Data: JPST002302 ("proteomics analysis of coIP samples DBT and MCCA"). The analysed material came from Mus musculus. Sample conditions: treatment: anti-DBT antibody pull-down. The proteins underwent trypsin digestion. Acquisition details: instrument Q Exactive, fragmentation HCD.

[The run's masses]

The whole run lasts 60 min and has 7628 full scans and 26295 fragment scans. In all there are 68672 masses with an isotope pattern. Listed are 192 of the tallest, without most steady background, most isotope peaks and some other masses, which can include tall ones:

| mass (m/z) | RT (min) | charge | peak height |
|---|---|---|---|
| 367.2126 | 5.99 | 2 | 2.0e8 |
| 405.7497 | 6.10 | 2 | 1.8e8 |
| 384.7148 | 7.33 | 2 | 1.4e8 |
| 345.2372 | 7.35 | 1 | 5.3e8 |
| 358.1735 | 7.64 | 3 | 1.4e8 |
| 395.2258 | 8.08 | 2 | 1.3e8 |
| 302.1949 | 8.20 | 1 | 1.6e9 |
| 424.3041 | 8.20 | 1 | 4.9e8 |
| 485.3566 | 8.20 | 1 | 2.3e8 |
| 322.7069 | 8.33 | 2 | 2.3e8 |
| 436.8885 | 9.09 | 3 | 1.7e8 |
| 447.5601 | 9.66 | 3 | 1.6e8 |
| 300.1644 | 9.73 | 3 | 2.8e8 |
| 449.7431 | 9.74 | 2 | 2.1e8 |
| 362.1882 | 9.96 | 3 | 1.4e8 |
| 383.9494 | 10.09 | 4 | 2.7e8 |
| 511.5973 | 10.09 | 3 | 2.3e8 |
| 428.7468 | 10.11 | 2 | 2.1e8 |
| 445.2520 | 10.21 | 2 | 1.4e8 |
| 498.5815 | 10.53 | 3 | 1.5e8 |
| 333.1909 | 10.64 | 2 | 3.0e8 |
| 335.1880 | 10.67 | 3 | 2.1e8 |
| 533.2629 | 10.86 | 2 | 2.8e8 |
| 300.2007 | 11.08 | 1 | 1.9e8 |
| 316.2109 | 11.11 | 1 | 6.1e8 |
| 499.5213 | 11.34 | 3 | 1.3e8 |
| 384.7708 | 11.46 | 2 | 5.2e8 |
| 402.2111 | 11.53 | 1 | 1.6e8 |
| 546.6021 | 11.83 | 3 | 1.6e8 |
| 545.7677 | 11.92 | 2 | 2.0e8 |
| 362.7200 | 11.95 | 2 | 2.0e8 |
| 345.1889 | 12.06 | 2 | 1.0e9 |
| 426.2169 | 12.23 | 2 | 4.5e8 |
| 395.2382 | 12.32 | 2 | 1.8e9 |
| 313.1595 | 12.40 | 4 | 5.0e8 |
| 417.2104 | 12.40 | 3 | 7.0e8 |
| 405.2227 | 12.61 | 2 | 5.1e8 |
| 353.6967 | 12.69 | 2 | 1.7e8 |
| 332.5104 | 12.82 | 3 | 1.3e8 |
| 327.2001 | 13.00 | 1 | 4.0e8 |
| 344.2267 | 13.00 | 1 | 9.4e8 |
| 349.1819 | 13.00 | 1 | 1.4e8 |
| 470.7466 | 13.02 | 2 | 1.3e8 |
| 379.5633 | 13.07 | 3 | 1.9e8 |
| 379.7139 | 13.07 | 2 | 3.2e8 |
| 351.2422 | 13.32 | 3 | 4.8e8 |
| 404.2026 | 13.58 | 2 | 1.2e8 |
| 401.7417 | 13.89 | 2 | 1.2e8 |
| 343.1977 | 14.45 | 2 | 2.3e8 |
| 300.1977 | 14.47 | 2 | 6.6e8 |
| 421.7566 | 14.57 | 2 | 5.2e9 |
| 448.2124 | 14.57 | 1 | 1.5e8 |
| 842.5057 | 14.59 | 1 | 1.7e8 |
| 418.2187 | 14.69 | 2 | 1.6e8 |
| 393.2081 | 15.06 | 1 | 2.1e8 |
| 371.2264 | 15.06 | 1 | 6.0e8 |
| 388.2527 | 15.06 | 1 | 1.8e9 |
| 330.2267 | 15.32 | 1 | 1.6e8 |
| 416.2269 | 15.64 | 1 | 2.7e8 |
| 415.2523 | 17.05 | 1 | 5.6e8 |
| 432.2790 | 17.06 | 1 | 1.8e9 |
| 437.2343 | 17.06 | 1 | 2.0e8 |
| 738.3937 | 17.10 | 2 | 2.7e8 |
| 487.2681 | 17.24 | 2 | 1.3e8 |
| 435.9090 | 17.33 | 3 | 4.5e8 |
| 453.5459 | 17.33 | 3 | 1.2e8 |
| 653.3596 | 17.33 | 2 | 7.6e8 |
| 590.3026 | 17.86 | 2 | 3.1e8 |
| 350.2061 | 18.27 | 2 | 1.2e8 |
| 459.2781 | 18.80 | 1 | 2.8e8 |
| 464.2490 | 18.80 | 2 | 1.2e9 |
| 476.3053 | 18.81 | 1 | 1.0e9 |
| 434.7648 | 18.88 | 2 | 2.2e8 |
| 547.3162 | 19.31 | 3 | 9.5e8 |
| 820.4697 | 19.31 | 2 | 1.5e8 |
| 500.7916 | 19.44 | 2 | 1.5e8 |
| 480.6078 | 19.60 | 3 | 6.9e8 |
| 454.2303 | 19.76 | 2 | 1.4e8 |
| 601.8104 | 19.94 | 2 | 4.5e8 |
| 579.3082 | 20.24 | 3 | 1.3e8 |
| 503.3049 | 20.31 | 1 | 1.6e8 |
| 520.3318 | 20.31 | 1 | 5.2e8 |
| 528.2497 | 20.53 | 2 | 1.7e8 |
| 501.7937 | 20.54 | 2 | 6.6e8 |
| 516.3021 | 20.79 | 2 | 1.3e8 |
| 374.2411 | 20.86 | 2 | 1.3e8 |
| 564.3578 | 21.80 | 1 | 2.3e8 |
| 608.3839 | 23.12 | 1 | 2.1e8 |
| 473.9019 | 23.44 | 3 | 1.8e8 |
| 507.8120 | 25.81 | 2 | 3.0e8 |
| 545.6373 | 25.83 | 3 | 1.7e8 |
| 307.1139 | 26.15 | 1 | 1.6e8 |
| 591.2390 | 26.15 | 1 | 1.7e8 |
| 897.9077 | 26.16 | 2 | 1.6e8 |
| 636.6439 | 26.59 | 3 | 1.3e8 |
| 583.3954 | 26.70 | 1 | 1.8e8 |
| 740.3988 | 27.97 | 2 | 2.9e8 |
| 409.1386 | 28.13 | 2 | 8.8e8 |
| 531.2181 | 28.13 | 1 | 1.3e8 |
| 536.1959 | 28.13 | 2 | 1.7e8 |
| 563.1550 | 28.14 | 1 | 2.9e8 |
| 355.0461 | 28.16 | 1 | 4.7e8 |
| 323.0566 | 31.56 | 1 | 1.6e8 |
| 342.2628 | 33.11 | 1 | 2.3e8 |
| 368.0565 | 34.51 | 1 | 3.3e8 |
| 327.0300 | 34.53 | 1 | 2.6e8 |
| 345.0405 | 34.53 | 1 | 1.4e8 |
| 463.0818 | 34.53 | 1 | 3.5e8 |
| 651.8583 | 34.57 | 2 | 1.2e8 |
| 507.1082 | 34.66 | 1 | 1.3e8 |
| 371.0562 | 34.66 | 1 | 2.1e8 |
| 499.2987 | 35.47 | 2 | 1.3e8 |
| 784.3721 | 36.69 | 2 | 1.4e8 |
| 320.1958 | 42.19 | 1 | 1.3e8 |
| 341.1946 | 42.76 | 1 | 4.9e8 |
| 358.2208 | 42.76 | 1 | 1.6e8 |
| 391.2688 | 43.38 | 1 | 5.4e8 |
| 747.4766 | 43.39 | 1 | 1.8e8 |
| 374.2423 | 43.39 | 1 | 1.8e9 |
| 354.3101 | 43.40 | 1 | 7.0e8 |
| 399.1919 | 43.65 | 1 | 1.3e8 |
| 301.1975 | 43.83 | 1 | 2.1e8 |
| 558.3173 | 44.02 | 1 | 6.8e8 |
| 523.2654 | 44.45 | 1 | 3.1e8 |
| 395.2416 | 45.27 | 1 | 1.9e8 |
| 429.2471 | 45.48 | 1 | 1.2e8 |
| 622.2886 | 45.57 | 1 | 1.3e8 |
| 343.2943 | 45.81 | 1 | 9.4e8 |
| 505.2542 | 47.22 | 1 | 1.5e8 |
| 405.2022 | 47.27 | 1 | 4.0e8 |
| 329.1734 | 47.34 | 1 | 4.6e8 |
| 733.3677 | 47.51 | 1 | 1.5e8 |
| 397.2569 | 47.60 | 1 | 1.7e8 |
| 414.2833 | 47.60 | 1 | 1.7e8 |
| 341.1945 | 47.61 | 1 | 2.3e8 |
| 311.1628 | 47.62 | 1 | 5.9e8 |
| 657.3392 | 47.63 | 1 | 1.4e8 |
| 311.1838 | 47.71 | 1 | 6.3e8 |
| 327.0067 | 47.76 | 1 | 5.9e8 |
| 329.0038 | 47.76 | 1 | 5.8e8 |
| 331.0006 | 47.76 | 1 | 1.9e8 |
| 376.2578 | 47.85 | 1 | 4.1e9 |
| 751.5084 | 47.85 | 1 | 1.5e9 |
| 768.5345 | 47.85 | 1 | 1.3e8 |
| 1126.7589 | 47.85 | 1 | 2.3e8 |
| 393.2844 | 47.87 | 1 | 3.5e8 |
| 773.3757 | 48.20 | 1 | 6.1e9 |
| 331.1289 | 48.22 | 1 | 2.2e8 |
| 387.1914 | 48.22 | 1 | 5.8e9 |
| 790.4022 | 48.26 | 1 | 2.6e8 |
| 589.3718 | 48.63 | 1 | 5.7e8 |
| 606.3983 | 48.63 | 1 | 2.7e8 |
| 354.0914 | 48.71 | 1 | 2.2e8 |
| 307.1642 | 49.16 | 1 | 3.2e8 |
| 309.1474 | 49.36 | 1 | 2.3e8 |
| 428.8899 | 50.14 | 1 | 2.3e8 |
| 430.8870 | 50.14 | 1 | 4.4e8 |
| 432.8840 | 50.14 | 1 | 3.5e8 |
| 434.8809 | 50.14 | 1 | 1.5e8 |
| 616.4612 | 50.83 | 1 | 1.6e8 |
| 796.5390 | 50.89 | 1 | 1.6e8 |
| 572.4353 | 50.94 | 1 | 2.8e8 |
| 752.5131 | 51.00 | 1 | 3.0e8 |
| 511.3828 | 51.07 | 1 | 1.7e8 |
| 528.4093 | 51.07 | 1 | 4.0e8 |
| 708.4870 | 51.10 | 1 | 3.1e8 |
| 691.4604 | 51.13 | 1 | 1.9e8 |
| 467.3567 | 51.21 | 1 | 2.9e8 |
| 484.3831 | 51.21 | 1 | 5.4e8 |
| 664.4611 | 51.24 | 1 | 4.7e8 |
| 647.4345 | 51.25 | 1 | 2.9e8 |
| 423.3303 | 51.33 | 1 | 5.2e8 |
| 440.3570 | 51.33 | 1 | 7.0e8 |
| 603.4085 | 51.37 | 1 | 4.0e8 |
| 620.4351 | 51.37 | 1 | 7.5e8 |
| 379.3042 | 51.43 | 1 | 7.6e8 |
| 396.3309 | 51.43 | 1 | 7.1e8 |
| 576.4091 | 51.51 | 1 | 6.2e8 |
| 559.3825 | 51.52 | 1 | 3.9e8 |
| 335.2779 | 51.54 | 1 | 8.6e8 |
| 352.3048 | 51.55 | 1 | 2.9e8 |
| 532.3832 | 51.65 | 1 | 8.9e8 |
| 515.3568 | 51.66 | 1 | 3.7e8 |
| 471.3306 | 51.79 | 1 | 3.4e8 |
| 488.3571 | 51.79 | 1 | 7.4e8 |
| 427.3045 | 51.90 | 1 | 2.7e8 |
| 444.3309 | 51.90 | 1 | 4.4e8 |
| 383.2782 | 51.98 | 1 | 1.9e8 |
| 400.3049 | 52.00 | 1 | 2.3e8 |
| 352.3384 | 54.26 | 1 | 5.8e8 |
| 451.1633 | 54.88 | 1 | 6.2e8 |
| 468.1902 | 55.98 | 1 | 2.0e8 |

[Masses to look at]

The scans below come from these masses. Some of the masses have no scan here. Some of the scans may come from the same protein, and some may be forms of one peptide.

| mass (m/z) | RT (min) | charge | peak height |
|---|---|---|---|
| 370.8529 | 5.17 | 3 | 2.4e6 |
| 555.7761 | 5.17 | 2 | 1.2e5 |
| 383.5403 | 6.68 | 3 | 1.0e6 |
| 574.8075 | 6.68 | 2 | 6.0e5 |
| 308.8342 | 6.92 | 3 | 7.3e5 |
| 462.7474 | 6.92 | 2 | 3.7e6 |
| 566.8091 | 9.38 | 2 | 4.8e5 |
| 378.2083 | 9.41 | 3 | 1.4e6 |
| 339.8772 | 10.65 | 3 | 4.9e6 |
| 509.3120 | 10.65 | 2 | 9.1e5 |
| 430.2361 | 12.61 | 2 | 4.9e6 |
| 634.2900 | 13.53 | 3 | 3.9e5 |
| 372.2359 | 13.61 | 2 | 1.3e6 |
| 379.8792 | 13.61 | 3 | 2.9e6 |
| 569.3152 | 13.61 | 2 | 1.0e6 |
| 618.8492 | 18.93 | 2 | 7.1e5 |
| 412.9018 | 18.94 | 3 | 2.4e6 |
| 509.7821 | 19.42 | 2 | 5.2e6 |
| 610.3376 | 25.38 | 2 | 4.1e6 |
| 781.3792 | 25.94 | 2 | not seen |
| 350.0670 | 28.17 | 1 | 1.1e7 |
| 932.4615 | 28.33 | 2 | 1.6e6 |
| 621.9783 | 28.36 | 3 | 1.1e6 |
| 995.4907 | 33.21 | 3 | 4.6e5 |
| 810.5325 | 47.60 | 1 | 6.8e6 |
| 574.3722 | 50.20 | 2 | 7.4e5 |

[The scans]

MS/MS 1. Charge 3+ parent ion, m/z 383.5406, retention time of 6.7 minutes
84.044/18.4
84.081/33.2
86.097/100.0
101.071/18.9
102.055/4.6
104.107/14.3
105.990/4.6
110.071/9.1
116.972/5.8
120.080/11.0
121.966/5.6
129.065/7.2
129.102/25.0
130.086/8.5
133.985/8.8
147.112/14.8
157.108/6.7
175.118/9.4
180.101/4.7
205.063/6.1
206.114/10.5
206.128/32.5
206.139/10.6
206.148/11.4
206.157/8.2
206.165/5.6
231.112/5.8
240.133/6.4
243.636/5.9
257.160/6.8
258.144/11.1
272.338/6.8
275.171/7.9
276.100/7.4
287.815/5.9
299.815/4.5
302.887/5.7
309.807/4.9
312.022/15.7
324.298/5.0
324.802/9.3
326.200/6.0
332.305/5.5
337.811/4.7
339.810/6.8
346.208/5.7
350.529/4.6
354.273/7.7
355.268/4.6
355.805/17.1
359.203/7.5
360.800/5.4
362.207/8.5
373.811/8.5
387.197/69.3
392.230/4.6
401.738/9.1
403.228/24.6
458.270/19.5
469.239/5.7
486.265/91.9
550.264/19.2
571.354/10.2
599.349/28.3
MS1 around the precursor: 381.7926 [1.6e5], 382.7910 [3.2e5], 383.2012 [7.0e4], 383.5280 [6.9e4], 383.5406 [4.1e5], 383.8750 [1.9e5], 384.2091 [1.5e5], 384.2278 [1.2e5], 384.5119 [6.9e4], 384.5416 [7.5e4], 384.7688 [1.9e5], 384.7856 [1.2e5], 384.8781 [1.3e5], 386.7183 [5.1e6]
Suggested sequence: RTEVLM[Oxidation]GAQK
Confidence: 99%
Source protein: Laminin subunit beta-2 (Lamb2, Q61292)
Peak annotations:
m/z 147.112: y1
m/z 275.171: y2
m/z 346.208: y3
m/z 403.228: y4
m/z 550.264: y5
m/z 387.197: b3
m/z 486.265: b4
m/z 243.636: b4++
m/z 599.349: b5
m/z 129.102: y1-H2O
m/z 130.086: y1-NH3
m/z 257.160: y2-H2O
m/z 258.144: y2-NH3
m/z 469.239: b4-NH3
m/z 359.203: a3
m/z 458.270: a4
m/z 571.354: a5
m/z 362.207: precursor-CH4SO+++
m/z 129.065: int GA
m/z 205.063: int M[Oxidation]G
m/z 276.100: int M[Oxidation]GA
m/z 84.044: imm E-H2O
m/z 84.081: imm K-NH3
m/z 86.097: imm L/I
m/z 101.071: imm Q
m/z 102.055: imm E

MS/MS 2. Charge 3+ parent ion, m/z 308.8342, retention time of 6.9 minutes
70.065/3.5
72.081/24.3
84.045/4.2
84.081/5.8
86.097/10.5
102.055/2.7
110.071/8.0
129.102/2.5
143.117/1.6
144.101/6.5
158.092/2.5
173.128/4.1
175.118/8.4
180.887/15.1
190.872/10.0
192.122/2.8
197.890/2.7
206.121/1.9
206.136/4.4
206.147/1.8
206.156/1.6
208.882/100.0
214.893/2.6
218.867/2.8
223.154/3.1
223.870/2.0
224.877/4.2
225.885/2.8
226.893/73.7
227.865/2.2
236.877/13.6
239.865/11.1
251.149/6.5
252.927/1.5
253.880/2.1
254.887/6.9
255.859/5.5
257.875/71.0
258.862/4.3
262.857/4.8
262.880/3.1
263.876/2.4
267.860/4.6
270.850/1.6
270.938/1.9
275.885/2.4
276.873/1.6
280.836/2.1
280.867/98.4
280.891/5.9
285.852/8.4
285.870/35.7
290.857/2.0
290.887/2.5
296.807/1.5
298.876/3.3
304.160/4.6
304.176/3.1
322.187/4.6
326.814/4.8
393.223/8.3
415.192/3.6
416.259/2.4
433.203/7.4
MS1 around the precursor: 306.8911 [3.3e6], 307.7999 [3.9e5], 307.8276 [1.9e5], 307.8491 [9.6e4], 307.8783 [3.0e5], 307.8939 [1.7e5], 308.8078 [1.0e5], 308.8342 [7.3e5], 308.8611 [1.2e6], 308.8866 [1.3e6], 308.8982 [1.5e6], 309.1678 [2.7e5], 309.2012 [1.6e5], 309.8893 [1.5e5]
Suggested sequence: HLAAVEER
Confidence: 90%
Source protein: SWI/SNF complex subunit SMARCC2 (Smarcc2, Q6PDG5) (or a close relative)
Peak annotations:
m/z 175.118: y1
m/z 304.160: y2
m/z 433.203: y3
m/z 251.149: b2
m/z 322.187: b3
m/z 393.223: b4
m/z 158.092: y1-NH3
m/z 415.192: y3-H2O
m/z 304.176: b3-H2O
m/z 223.154: a2
m/z 72.081: imm V
m/z 84.045: imm E-H2O
m/z 86.097: imm L/I
m/z 102.055: imm E
m/z 110.071: imm H

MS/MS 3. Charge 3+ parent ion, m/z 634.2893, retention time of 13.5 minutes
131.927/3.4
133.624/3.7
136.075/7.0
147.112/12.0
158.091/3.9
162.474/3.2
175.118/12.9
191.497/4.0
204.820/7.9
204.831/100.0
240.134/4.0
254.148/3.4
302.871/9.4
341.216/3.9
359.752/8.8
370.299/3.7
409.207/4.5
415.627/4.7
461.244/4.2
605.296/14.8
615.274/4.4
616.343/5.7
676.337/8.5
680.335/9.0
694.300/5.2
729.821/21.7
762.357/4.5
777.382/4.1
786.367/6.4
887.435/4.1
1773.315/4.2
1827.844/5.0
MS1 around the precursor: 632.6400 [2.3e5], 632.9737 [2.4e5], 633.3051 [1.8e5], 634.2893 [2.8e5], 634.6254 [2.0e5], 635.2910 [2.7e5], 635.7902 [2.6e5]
Suggested sequence: AGNSLAASTAEETAGSAQSR, carrying a sodium ion in place of a proton (+21.982 Da) at an undetermined site
Confidence: 40%
Alternative assignments: another sequence or form - 60%
Source protein: Laminin subunit beta-2 (Lamb2, Q61292), if the peptide is right
Peak annotations:
m/z 175.118: y1
m/z 461.244: y4
m/z 605.296: y6
m/z 676.337: y7
m/z 777.382: y8
m/z 615.274: y12++
m/z 694.300: y14++
m/z 729.821: y15++
m/z 786.367: y16++
m/z 158.091: y1-NH3

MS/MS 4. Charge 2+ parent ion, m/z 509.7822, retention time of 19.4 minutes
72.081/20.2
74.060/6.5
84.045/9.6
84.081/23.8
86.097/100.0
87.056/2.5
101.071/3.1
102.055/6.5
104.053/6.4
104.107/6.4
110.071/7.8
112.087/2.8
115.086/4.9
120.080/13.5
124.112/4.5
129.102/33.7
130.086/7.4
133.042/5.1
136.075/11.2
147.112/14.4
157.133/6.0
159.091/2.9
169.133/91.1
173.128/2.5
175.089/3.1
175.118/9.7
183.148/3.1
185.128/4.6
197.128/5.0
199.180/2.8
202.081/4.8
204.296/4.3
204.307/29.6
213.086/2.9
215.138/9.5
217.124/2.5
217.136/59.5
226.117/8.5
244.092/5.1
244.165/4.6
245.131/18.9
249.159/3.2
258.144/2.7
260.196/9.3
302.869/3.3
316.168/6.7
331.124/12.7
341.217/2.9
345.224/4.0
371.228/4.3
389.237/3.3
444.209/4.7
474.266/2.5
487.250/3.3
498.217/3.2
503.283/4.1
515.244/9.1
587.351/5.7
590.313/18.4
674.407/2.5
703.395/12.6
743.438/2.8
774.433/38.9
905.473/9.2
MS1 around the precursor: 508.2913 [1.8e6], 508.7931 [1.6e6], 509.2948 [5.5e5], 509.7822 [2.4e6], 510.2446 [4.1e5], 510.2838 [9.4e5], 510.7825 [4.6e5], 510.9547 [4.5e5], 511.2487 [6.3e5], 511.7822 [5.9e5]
Suggested sequence: LMALSNEIK
Confidence: 99%
Source protein: Myomesin 2 (Myom2, Q14BI5)
Peak annotations:
m/z 147.112: y1
m/z 260.196: y2
m/z 389.237: y3
m/z 503.283: y4
m/z 590.313: y5
m/z 703.395: y6
m/z 774.433: y7
m/z 905.473: y8
m/z 245.131: b2
m/z 316.168: b3
m/z 129.102: y1-H2O
m/z 130.086: y1-NH3
m/z 371.228: y3-H2O
m/z 217.136: a2
m/z 157.133: int AL-CO
m/z 185.128: int AL
m/z 202.081: int SN
m/z 244.092: int NE
m/z 331.124: int SNE
m/z 444.209: int LSNE
m/z 84.045: imm E-H2O
m/z 84.081: imm K-NH3
m/z 86.097: imm L/I
m/z 87.056: imm N
m/z 102.055: imm E
m/z 104.053: imm M

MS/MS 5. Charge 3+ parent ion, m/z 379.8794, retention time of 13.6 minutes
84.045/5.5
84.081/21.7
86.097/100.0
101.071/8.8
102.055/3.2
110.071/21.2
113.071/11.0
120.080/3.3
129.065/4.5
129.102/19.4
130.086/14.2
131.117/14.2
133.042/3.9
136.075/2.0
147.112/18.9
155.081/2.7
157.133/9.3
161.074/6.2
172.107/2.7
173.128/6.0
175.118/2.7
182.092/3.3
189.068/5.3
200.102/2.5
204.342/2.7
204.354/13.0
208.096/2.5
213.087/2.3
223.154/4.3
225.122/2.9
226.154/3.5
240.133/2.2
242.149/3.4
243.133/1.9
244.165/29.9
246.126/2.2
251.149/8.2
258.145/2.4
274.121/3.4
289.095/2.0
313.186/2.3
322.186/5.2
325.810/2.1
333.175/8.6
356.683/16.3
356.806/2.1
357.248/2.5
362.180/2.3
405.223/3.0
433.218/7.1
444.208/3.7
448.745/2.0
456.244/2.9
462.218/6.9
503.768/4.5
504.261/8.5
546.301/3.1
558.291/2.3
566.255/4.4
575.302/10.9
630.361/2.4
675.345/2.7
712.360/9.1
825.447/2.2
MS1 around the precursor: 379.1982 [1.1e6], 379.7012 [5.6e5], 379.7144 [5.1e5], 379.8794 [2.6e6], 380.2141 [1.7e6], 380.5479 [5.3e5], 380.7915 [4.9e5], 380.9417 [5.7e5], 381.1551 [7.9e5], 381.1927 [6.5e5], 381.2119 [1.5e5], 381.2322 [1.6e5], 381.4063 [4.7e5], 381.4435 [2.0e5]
Suggested sequence: LQAIHLEGEK
Confidence: 99%
Source protein: Myomesin 2 (Myom2, Q14BI5)
Peak annotations:
m/z 147.112: y1
m/z 333.175: y3
m/z 462.218: y4
m/z 575.302: y5
m/z 712.360: y6
m/z 356.683: y6++
m/z 825.447: y7
m/z 448.745: y8++
m/z 242.149: b2
m/z 313.186: b3
m/z 129.102: y1-H2O
m/z 130.086: y1-NH3
m/z 258.145: y2-H2O
m/z 444.208: y4-H2O
m/z 503.768: y9-H2O++
m/z 504.261: y9-NH3++
m/z 225.122: b2-NH3
m/z 546.301: b5-NH3
m/z 172.107: int QA-CO
m/z 200.102: int QA
m/z 223.154: int IH-CO
m/z 243.133: int LE
m/z 251.149: int IH
m/z 322.186: int AIH
m/z 84.045: imm E-H2O
m/z 84.081: imm K-NH3
m/z 86.097: imm L/I
m/z 101.071: imm Q
m/z 102.055: imm E
m/z 110.071: imm H

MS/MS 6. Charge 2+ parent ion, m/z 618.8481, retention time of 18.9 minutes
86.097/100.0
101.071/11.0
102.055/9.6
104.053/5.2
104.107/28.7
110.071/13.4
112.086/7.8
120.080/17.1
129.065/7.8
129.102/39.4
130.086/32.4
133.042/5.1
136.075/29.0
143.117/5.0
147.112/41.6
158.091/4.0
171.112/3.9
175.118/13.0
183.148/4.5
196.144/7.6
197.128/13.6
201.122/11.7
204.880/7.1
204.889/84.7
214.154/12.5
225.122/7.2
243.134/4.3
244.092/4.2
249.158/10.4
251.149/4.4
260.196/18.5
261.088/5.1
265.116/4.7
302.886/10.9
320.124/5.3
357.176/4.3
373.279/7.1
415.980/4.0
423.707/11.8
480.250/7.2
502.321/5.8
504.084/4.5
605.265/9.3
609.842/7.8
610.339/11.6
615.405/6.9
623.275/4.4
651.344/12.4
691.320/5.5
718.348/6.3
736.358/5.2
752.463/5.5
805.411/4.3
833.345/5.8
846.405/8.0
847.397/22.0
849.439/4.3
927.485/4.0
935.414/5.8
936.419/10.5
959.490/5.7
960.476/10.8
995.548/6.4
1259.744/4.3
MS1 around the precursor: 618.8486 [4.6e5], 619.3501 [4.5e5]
Suggested sequence: QLDQHLEILK
Confidence: 99%
Source protein: Laminin subunit beta-2 (Lamb2, Q61292)
Peak annotations:
m/z 147.112: y1
m/z 260.196: y2
m/z 373.279: y3
m/z 502.321: y4
m/z 615.405: y5
m/z 752.463: y6
m/z 995.548: y8
m/z 357.176: b3
m/z 129.102: y1-H2O
m/z 130.086: y1-NH3
m/z 225.122: b2-NH3
m/z 605.265: b5-NH3
m/z 718.348: b6-NH3
m/z 846.405: b7-H2O
m/z 847.397: b7-NH3
m/z 423.707: b7-H2O++
m/z 959.490: b8-H2O
m/z 960.476: b8-NH3
m/z 480.250: b8-H2O++
m/z 101.071: a1
m/z 214.154: a2
m/z 609.842: precursor-H2O++
m/z 610.339: precursor-NH3++
m/z 243.134: int LE
m/z 244.092: int DQ
m/z 251.149: int HL
m/z 86.097: imm L/I
m/z 102.055: imm E
m/z 110.071: imm H

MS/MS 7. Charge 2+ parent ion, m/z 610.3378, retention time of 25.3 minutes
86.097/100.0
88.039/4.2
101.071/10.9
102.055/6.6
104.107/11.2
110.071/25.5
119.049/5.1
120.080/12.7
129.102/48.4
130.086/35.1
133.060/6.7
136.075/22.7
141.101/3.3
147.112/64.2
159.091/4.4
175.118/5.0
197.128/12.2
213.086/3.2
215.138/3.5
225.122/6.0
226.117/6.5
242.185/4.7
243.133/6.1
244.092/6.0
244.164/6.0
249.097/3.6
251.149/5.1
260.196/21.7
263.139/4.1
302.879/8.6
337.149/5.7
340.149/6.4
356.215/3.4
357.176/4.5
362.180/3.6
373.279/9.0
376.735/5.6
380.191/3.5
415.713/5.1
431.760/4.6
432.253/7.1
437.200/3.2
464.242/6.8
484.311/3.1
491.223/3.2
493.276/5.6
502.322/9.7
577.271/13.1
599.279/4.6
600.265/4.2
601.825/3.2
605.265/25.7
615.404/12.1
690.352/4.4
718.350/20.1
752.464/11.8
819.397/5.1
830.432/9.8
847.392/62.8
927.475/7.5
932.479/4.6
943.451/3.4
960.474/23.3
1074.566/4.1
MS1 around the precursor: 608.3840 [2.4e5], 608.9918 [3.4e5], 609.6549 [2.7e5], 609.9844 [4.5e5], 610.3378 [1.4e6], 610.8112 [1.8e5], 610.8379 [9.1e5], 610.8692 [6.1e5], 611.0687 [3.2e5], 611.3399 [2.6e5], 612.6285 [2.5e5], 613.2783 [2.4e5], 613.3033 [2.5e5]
Relative to scan 6, the neutral mass is about 17.02 Da lighter. The peaks in common include that scan's y1, y2, y3, y4, y5 and y6. Shifted by that mass: scan 6's b3 to 340.149.
Suggested sequence: [Gln->pyro-Glu]-QLDQHLEILK
Confidence: 99%
Source protein: Laminin subunit beta-2 (Lamb2, Q61292)
Peak annotations:
m/z 147.112: y1
m/z 260.196: y2
m/z 373.279: y3
m/z 502.322: y4
m/z 615.404: y5
m/z 752.464: y6
m/z 376.735: y6++
m/z 225.122: b2
m/z 340.149: b3
m/z 605.265: b5
m/z 718.350: b6
m/z 847.392: b7
m/z 960.474: b8
m/z 129.102: y1-H2O
m/z 130.086: y1-NH3
m/z 242.185: y2-H2O
m/z 484.311: y4-H2O
m/z 431.760: y7-H2O++
m/z 432.253: y7-NH3++
m/z 943.451: b8-NH3
m/z 197.128: a2
m/z 577.271: a5
m/z 690.352: a6
m/z 819.397: a7
m/z 932.479: a8
m/z 601.825: precursor-NH3++
m/z 215.138: int LE-CO
m/z 243.133: int LE
m/z 244.092: int DQ
m/z 251.149: int HL
m/z 356.215: int LEI
m/z 357.176: int LDQ
m/z 362.180: int HLE-H2O
m/z 380.191: int HLE
m/z 493.276: int HLEI
m/z 86.097: imm L/I
m/z 88.039: imm D
m/z 101.071: imm Q
m/z 102.055: imm E
m/z 110.071: imm H

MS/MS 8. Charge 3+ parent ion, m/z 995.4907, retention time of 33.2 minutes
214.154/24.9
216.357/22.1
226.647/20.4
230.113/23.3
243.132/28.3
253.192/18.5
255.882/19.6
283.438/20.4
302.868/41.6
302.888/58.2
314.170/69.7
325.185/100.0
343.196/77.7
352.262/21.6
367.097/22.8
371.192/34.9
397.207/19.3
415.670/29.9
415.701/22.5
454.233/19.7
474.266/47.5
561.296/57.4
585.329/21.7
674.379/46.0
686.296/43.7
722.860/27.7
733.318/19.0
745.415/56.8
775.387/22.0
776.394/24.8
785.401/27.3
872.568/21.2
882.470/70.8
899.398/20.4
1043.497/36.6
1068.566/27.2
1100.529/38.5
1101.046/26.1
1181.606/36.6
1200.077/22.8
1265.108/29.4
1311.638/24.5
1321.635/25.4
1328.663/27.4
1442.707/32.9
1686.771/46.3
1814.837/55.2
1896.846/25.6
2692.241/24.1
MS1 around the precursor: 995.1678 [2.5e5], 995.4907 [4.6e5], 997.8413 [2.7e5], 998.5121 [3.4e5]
Suggested sequence: LTQLEAELTAVQDENFNANHALSGLER isolated at M+1
Confidence: 70%
Alternative assignments: another sequence or form - 30%
Source protein: Laminin subunit beta-2 (Lamb2, Q61292), if the peptide is right
Peak annotations:
m/z 474.266: y4
m/z 561.296: y5
m/z 674.379: y6
m/z 745.415: y7
m/z 882.470: y8
m/z 1181.606: y11
m/z 1328.663: y12
m/z 1442.707: y13
m/z 1686.771: y15
m/z 1814.837: y16
m/z 1043.497: y19++
m/z 1200.077: y22++
m/z 343.196: b3
m/z 785.401: b7
m/z 1311.638: y12-NH3
m/z 325.185: b3-H2O
m/z 230.113: int TQ
m/z 243.132: int LE
m/z 314.170: int LEA
m/z 371.192: int QLE

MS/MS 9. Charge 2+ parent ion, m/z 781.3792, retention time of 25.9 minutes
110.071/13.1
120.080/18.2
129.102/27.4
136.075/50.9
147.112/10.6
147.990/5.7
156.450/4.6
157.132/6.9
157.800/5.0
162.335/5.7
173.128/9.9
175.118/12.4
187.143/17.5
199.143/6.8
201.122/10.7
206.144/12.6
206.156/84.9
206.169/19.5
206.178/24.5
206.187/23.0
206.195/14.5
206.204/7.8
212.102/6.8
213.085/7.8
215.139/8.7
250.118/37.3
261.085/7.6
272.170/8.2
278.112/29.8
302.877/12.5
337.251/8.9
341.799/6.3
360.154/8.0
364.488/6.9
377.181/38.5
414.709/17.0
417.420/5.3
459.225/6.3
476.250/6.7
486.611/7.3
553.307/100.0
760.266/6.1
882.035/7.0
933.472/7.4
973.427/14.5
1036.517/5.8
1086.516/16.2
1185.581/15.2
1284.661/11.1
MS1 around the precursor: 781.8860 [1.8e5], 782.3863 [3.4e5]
Suggested sequence: NYVVLSW[Dioxidation]DPPSPR
Confidence: 85%
Alternative assignments: another sequence or form - 15%
Source protein: Myomesin 2 (Myom2, Q14BI5)
Peak annotations:
m/z 175.118: y1
m/z 272.170: y2
m/z 553.307: y5
m/z 973.427: y8
m/z 1086.516: y9
m/z 1185.581: y10
m/z 1284.661: y11
m/z 278.112: b2
m/z 377.181: b3
m/z 476.250: b4
m/z 261.085: b2-NH3
m/z 360.154: b3-NH3
m/z 459.225: b4-NH3
m/z 250.118: a2
m/z 173.128: int LS-CO
m/z 199.143: int VV
m/z 201.122: int LS
m/z 213.085: int DP
m/z 136.075: imm Y

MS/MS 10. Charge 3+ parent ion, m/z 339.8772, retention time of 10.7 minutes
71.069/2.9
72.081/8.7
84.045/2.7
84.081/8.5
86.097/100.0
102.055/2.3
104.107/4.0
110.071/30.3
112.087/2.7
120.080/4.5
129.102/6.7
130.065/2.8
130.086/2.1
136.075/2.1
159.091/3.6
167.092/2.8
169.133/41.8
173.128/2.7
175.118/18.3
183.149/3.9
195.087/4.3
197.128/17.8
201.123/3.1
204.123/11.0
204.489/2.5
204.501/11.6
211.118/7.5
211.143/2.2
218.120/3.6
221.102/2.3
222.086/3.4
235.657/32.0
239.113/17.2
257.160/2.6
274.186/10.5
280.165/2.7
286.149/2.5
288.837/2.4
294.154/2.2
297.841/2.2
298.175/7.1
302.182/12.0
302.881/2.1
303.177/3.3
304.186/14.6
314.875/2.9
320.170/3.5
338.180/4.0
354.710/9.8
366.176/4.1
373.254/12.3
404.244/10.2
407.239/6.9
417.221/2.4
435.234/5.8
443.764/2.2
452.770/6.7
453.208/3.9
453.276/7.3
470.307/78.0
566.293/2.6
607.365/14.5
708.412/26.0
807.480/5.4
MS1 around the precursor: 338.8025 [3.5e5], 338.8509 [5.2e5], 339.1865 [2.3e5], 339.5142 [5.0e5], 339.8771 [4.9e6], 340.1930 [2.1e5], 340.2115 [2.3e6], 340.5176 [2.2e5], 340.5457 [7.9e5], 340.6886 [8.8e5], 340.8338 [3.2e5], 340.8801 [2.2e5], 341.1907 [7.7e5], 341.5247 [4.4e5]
Suggested sequence: LPVTHPVVR
Confidence: 99%
Source protein: Alpha-2-macroglobulin (A2M, Q7SIH1, Bos taurus), a common contaminant
Peak annotations:
m/z 175.118: y1
m/z 274.186: y2
m/z 373.254: y3
m/z 470.307: y4
m/z 235.657: y4++
m/z 607.365: y5
m/z 304.186: y5++
m/z 708.412: y6
m/z 354.710: y6++
m/z 807.480: y7
m/z 404.244: y7++
m/z 452.770: y8++
m/z 302.182: y8+++
m/z 211.143: b2
m/z 257.160: y2-NH3
m/z 453.276: y4-NH3
m/z 443.764: y8-H2O++
m/z 183.149: a2
m/z 169.133: int PV-CO
m/z 173.128: int VT-CO
m/z 197.128: int PV
m/z 201.123: int VT
m/z 211.118: int TH-CO
m/z 221.102: int TH-H2O
m/z 239.113: int TH
m/z 280.165: int PVT-H2O
m/z 298.175: int PVT
m/z 320.170: int VTH-H2O
m/z 338.180: int VTH
m/z 435.234: int PVTH
m/z 72.081: imm V
m/z 86.097: imm L/I
m/z 110.071: imm H
m/z 112.087: imm R-NH3

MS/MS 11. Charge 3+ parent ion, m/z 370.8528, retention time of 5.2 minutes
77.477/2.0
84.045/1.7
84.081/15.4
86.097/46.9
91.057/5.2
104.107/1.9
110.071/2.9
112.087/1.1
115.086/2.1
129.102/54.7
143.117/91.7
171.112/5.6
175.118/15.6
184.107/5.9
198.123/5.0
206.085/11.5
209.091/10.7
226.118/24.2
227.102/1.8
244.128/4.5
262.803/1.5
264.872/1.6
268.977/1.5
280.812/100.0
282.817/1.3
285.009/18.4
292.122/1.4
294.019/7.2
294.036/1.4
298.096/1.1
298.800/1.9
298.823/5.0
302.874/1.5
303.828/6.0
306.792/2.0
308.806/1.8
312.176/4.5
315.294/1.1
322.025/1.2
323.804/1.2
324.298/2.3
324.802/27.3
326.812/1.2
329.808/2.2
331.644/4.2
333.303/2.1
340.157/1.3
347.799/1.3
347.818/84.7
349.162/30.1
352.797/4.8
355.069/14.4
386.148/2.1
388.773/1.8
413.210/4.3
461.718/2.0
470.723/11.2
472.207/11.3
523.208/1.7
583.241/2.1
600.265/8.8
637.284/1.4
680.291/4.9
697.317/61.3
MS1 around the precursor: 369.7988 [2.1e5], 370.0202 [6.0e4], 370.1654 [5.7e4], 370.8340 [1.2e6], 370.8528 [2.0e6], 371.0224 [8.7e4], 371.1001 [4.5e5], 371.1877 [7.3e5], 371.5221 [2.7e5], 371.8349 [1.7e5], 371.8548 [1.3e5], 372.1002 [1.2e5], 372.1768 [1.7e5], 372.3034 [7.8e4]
Suggested sequence: GIDKPQC[Carbamidomethyl]HR
Confidence: 99%
Source protein: Laminin subunit beta-2 (Lamb2, Q61292)
Peak annotations:
m/z 175.118: y1
m/z 312.176: y2
m/z 472.207: y3
m/z 600.265: y4
m/z 697.317: y5
m/z 349.162: y5++
m/z 413.210: y6++
m/z 470.723: y7++
m/z 171.112: b2
m/z 583.241: y4-NH3
m/z 292.122: y4-NH3++
m/z 680.291: y5-NH3
m/z 461.718: y7-H2O++
m/z 143.117: a2
m/z 198.123: int PQ-CO
m/z 226.118: int PQ
m/z 244.128: int DK
m/z 298.096: int C[Carbamidomethyl]H
m/z 386.148: int PQC[Carbamidomethyl]
m/z 523.208: int PQC[Carbamidomethyl]H
m/z 84.045: imm Q-NH3
m/z 84.081: imm K-NH3
m/z 86.097: imm L/I
m/z 110.071: imm H
m/z 112.087: imm R-NH3

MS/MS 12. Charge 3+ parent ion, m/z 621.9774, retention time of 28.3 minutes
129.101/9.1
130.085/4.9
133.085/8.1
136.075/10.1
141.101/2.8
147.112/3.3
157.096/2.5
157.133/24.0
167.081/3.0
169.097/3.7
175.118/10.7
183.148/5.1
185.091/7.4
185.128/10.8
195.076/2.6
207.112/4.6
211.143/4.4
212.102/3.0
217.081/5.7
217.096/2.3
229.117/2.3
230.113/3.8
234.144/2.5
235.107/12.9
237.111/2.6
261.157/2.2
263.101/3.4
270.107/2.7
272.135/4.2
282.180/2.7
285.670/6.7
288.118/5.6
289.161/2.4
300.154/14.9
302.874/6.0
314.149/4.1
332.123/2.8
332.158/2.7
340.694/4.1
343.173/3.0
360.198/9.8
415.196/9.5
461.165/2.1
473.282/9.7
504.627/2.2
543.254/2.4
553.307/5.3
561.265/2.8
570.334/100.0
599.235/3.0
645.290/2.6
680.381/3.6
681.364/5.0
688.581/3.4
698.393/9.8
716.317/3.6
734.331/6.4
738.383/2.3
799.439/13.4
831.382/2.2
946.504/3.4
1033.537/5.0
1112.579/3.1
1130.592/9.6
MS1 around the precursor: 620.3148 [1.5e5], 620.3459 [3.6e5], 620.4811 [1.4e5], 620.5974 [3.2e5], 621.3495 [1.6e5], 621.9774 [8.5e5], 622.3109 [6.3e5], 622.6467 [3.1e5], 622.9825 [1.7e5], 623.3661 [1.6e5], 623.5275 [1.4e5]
Suggested sequence: ALDFSEAPSFTQPLANR
Confidence: 99%
Source protein: Myosin-binding protein C, cardiac-type (Mybpc3, O70468)
Peak annotations:
m/z 175.118: y1
m/z 289.161: y2
m/z 360.198: y3
m/z 473.282: y4
m/z 570.334: y5
m/z 285.670: y5++
m/z 698.393: y6
m/z 799.439: y7
m/z 946.504: y8
m/z 1033.537: y9
m/z 1130.592: y10
m/z 185.128: b2
m/z 300.154: b3
m/z 734.331: b7
m/z 831.382: b8
m/z 272.135: y2-NH3
m/z 343.173: y3-NH3
m/z 553.307: y5-NH3
m/z 681.364: y6-NH3
m/z 1112.579: y10-H2O
m/z 645.290: b6-H2O
m/z 716.317: b7-H2O
m/z 157.133: a2
m/z 141.101: int AP-CO
m/z 157.096: int PS-CO
m/z 167.081: int PS-H2O
m/z 169.097: int AP
m/z 183.148: int PL-CO
m/z 185.091: int PS
m/z 207.112: int FS-CO
m/z 211.143: int PL
m/z 212.102: int TQ-H2O
m/z 217.081: int SE
m/z 217.096: int FS-H2O
m/z 229.117: int LD
m/z 230.113: int TQ
m/z 235.107: int FS
m/z 263.101: int DF
m/z 270.107: int SEA-H2O
m/z 282.180: int PLA
m/z 288.118: int SEA
m/z 314.149: int PSF-H2O
m/z 332.158: int PSF
m/z 561.265: int PSFTQ

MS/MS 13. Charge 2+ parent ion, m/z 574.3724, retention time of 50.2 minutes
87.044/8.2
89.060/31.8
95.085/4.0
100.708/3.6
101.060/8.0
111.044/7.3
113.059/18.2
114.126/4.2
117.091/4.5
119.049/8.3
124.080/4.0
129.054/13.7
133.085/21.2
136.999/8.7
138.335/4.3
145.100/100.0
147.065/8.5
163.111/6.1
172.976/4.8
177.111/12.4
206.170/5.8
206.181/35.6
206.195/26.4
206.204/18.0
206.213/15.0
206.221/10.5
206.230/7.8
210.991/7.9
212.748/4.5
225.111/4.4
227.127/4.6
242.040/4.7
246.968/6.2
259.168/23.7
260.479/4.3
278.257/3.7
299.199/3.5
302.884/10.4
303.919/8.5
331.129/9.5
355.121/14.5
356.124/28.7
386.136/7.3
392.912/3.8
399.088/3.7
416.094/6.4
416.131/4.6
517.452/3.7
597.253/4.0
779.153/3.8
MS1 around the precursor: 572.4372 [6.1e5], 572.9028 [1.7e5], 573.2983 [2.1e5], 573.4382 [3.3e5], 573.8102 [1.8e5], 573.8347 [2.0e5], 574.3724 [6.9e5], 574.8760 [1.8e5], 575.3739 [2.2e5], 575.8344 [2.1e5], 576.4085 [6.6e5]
Suggested sequence: no confident match

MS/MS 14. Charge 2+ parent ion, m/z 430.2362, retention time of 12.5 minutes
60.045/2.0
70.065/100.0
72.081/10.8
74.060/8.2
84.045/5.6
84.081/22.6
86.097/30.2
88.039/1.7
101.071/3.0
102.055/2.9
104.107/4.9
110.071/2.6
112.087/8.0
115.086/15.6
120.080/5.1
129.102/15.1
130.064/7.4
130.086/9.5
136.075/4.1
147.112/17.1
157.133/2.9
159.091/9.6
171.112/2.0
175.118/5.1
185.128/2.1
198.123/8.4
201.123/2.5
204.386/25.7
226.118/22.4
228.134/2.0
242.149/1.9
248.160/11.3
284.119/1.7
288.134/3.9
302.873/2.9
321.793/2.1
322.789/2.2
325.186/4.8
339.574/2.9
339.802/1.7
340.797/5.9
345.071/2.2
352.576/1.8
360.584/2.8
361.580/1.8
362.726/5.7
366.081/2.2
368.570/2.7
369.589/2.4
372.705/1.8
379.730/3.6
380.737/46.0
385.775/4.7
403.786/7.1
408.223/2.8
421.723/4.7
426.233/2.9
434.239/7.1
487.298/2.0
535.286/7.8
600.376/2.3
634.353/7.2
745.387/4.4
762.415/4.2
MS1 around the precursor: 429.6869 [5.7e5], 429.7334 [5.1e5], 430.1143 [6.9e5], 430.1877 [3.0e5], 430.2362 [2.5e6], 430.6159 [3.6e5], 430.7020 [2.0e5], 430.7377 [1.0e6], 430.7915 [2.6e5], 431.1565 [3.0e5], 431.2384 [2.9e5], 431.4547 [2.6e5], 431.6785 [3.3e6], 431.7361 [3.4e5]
Suggested sequence: PQVTWTK
Confidence: 99%
Source protein: Myosin-binding protein C, cardiac-type (Mybpc3, O70468)
Peak annotations:
m/z 147.112: y1
m/z 248.160: y2
m/z 434.239: y3
m/z 535.286: y4
m/z 634.353: y5
m/z 762.415: y6
m/z 226.118: b2
m/z 325.186: b3
m/z 426.233: b4
m/z 129.102: y1-H2O
m/z 130.086: y1-NH3
m/z 745.387: y6-NH3
m/z 372.705: y6-H2O++
m/z 408.223: b4-H2O
m/z 198.123: a2
m/z 421.723: precursor-NH3++
m/z 201.123: int VT
m/z 228.134: int QV
m/z 288.134: int TW
m/z 70.065: imm P
m/z 72.081: imm V
m/z 74.060: imm T
m/z 84.045: imm Q-NH3
m/z 84.081: imm K-NH3
m/z 101.071: imm Q
m/z 159.091: imm W

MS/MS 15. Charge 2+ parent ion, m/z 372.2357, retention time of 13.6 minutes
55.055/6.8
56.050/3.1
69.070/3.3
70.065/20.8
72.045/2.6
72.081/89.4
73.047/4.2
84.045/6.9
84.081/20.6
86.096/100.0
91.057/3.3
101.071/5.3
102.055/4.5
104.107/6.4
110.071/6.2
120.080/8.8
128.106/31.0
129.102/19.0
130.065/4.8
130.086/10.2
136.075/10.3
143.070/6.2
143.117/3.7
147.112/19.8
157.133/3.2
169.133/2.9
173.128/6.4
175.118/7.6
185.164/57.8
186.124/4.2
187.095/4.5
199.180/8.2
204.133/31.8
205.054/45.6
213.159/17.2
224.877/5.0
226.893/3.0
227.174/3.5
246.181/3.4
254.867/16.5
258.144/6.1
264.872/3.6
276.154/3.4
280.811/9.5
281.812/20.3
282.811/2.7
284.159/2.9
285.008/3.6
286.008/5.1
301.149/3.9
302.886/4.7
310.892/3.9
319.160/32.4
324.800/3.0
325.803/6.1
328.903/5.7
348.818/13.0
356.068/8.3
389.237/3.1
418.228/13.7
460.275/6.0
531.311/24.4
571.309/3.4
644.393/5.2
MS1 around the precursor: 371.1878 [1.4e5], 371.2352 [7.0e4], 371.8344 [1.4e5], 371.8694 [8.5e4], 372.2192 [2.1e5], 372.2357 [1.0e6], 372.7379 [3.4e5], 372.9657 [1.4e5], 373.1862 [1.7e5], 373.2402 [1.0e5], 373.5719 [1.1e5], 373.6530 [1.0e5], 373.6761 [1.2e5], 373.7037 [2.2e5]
Suggested sequence: VLLVDGK
Confidence: 95%
Source protein: Alpha-2-macroglobulin (A2M, Q7SIH1, Bos taurus), a common contaminant
Peak annotations:
m/z 147.112: y1
m/z 204.133: y2
m/z 319.160: y3
m/z 418.228: y4
m/z 531.311: y5
m/z 644.393: y6
m/z 213.159: b2
m/z 129.102: y1-H2O
m/z 130.086: y1-NH3
m/z 186.124: y2-H2O
m/z 301.149: y3-H2O
m/z 185.164: a2
m/z 199.180: int LL-CO
m/z 227.174: int LL
m/z 72.081: imm V
m/z 84.081: imm K-NH3
m/z 86.096: imm L/I

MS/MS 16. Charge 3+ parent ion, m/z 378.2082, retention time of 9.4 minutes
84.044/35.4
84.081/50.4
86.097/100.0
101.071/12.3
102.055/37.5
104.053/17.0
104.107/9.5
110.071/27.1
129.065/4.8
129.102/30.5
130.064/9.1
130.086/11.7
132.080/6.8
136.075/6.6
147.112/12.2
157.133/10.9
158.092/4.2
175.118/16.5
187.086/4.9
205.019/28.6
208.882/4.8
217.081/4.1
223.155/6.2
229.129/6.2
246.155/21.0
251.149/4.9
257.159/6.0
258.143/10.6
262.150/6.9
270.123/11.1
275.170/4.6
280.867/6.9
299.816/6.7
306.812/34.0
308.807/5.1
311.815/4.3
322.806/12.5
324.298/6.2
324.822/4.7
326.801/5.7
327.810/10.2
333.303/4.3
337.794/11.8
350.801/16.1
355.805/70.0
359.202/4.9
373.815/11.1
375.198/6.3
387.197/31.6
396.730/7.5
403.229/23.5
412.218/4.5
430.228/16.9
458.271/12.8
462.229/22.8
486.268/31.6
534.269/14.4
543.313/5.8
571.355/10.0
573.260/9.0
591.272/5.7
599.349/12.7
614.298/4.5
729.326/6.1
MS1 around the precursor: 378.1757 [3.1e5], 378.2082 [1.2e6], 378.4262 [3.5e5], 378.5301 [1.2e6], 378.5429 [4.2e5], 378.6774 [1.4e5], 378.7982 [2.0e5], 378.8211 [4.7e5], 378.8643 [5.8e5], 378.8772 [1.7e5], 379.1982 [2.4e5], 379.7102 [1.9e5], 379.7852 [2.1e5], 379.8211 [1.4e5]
Compared with scan 1, the neutral mass is about 16.00 Da lighter. The peaks in common include scan 1's b3, b4, b5, y1, y2 and y4. Moved by the same mass: scan 1's y5 to 534.269.
Suggested sequence: RTEVLMGAQK
Confidence: 99%
Source protein: Laminin subunit beta-2 (Lamb2, Q61292)
Peak annotations:
m/z 147.112: y1
m/z 275.170: y2
m/z 403.229: y4
m/z 534.269: y5
m/z 387.197: b3
m/z 486.268: b4
m/z 599.349: b5
m/z 129.102: y1-H2O
m/z 130.086: y1-NH3
m/z 257.159: y2-H2O
m/z 258.143: y2-NH3
m/z 359.202: a3
m/z 458.271: a4
m/z 571.355: a5
m/z 84.044: imm E-H2O
m/z 84.081: imm K-NH3
m/z 86.097: imm L/I
m/z 101.071: imm Q
m/z 102.055: imm E
m/z 104.053: imm M
Apparently also in the isolation window: KVSDLESEAR [z=3] - y1 175.118, y2 246.155, y3 375.198, b4 430.228, y4 462.229, b5 543.313, y5 591.272

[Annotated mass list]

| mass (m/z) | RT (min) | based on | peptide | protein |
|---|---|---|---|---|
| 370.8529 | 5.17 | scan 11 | GIDKPQC[Carbamidomethyl]HR | Lamb2 |
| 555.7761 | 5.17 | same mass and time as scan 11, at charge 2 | GIDKPQC[Carbamidomethyl]HR | Lamb2 |
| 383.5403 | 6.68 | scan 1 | RTEVLM[Oxidation]GAQK | Lamb2 |
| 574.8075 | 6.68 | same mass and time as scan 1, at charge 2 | RTEVLM[Oxidation]GAQK | Lamb2 |
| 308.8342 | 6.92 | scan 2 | HLAAVEER | Smarcc2 (or a close relative) |
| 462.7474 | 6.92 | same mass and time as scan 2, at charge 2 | HLAAVEER | Smarcc2 (or a close relative) |
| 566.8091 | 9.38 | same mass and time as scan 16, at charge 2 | RTEVLMGAQK | Lamb2 |
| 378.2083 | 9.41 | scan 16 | RTEVLMGAQK | Lamb2 |
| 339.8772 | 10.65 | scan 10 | LPVTHPVVR | A2M of Bos taurus, a contaminant |
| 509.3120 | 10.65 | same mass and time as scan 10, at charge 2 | LPVTHPVVR | A2M of Bos taurus, a contaminant |
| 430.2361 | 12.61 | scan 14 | PQVTWTK | Mybpc3 |
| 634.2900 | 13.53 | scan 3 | AGNSLAASTAEETAGSAQSR with a sodium ion in place of a proton (+21.982 Da) (unlocalised) (only a guess) | Lamb2, if the peptide is right |
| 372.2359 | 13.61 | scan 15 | VLLVDGK | A2M of Bos taurus, a contaminant |
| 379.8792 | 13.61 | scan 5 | LQAIHLEGEK | Myom2 |
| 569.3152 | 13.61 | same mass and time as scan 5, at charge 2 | LQAIHLEGEK | Myom2 |
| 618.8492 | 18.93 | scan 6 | QLDQHLEILK | Lamb2 |
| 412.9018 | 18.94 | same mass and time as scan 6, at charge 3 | QLDQHLEILK | Lamb2 |
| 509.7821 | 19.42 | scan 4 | LMALSNEIK | Myom2 |
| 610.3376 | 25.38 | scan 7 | [Gln->pyro-Glu]-QLDQHLEILK | Lamb2 |
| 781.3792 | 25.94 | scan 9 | NYVVLSW[Dioxidation]DPPSPR | Myom2 |
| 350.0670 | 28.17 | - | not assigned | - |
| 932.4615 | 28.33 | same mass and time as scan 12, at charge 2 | ALDFSEAPSFTQPLANR | Mybpc3 |
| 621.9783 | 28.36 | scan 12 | ALDFSEAPSFTQPLANR | Mybpc3 |
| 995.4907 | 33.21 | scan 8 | LTQLEAELTAVQDENFNANHALSGLER isolated at M+1 (uncertain) | Lamb2, if the peptide is right |
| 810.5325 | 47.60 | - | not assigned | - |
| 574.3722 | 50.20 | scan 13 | not assigned | - |

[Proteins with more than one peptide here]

- Scans 1, 6, 7, 11 and 16: 3 peptides of Laminin subunit beta-2 (Lamb2, Q61292). These scans cover residues 1150-1158, 1314-1323 and 1368-1377 of its 1799 residues. Scans 3 and 8 may belong here too.
- Scans 4, 5 and 9: 3 peptides of Myomesin 2 (Myom2, Q14BI5). These scans cover residues 486-495, 525-537 and 1004-1012 of its 1463 residues.
- Scans 10 and 15: 2 peptides of Alpha-2-macroglobulin (A2M, Q7SIH1, Bos taurus), a common contaminant. These scans cover residues 369-375 and 1151-1159 of its 1510 residues.
- Scans 12 and 14: 2 peptides of Myosin-binding protein C, cardiac-type (Mybpc3, O70468). These scans cover residues 999-1005 and 1170-1186 of its 1270 residues.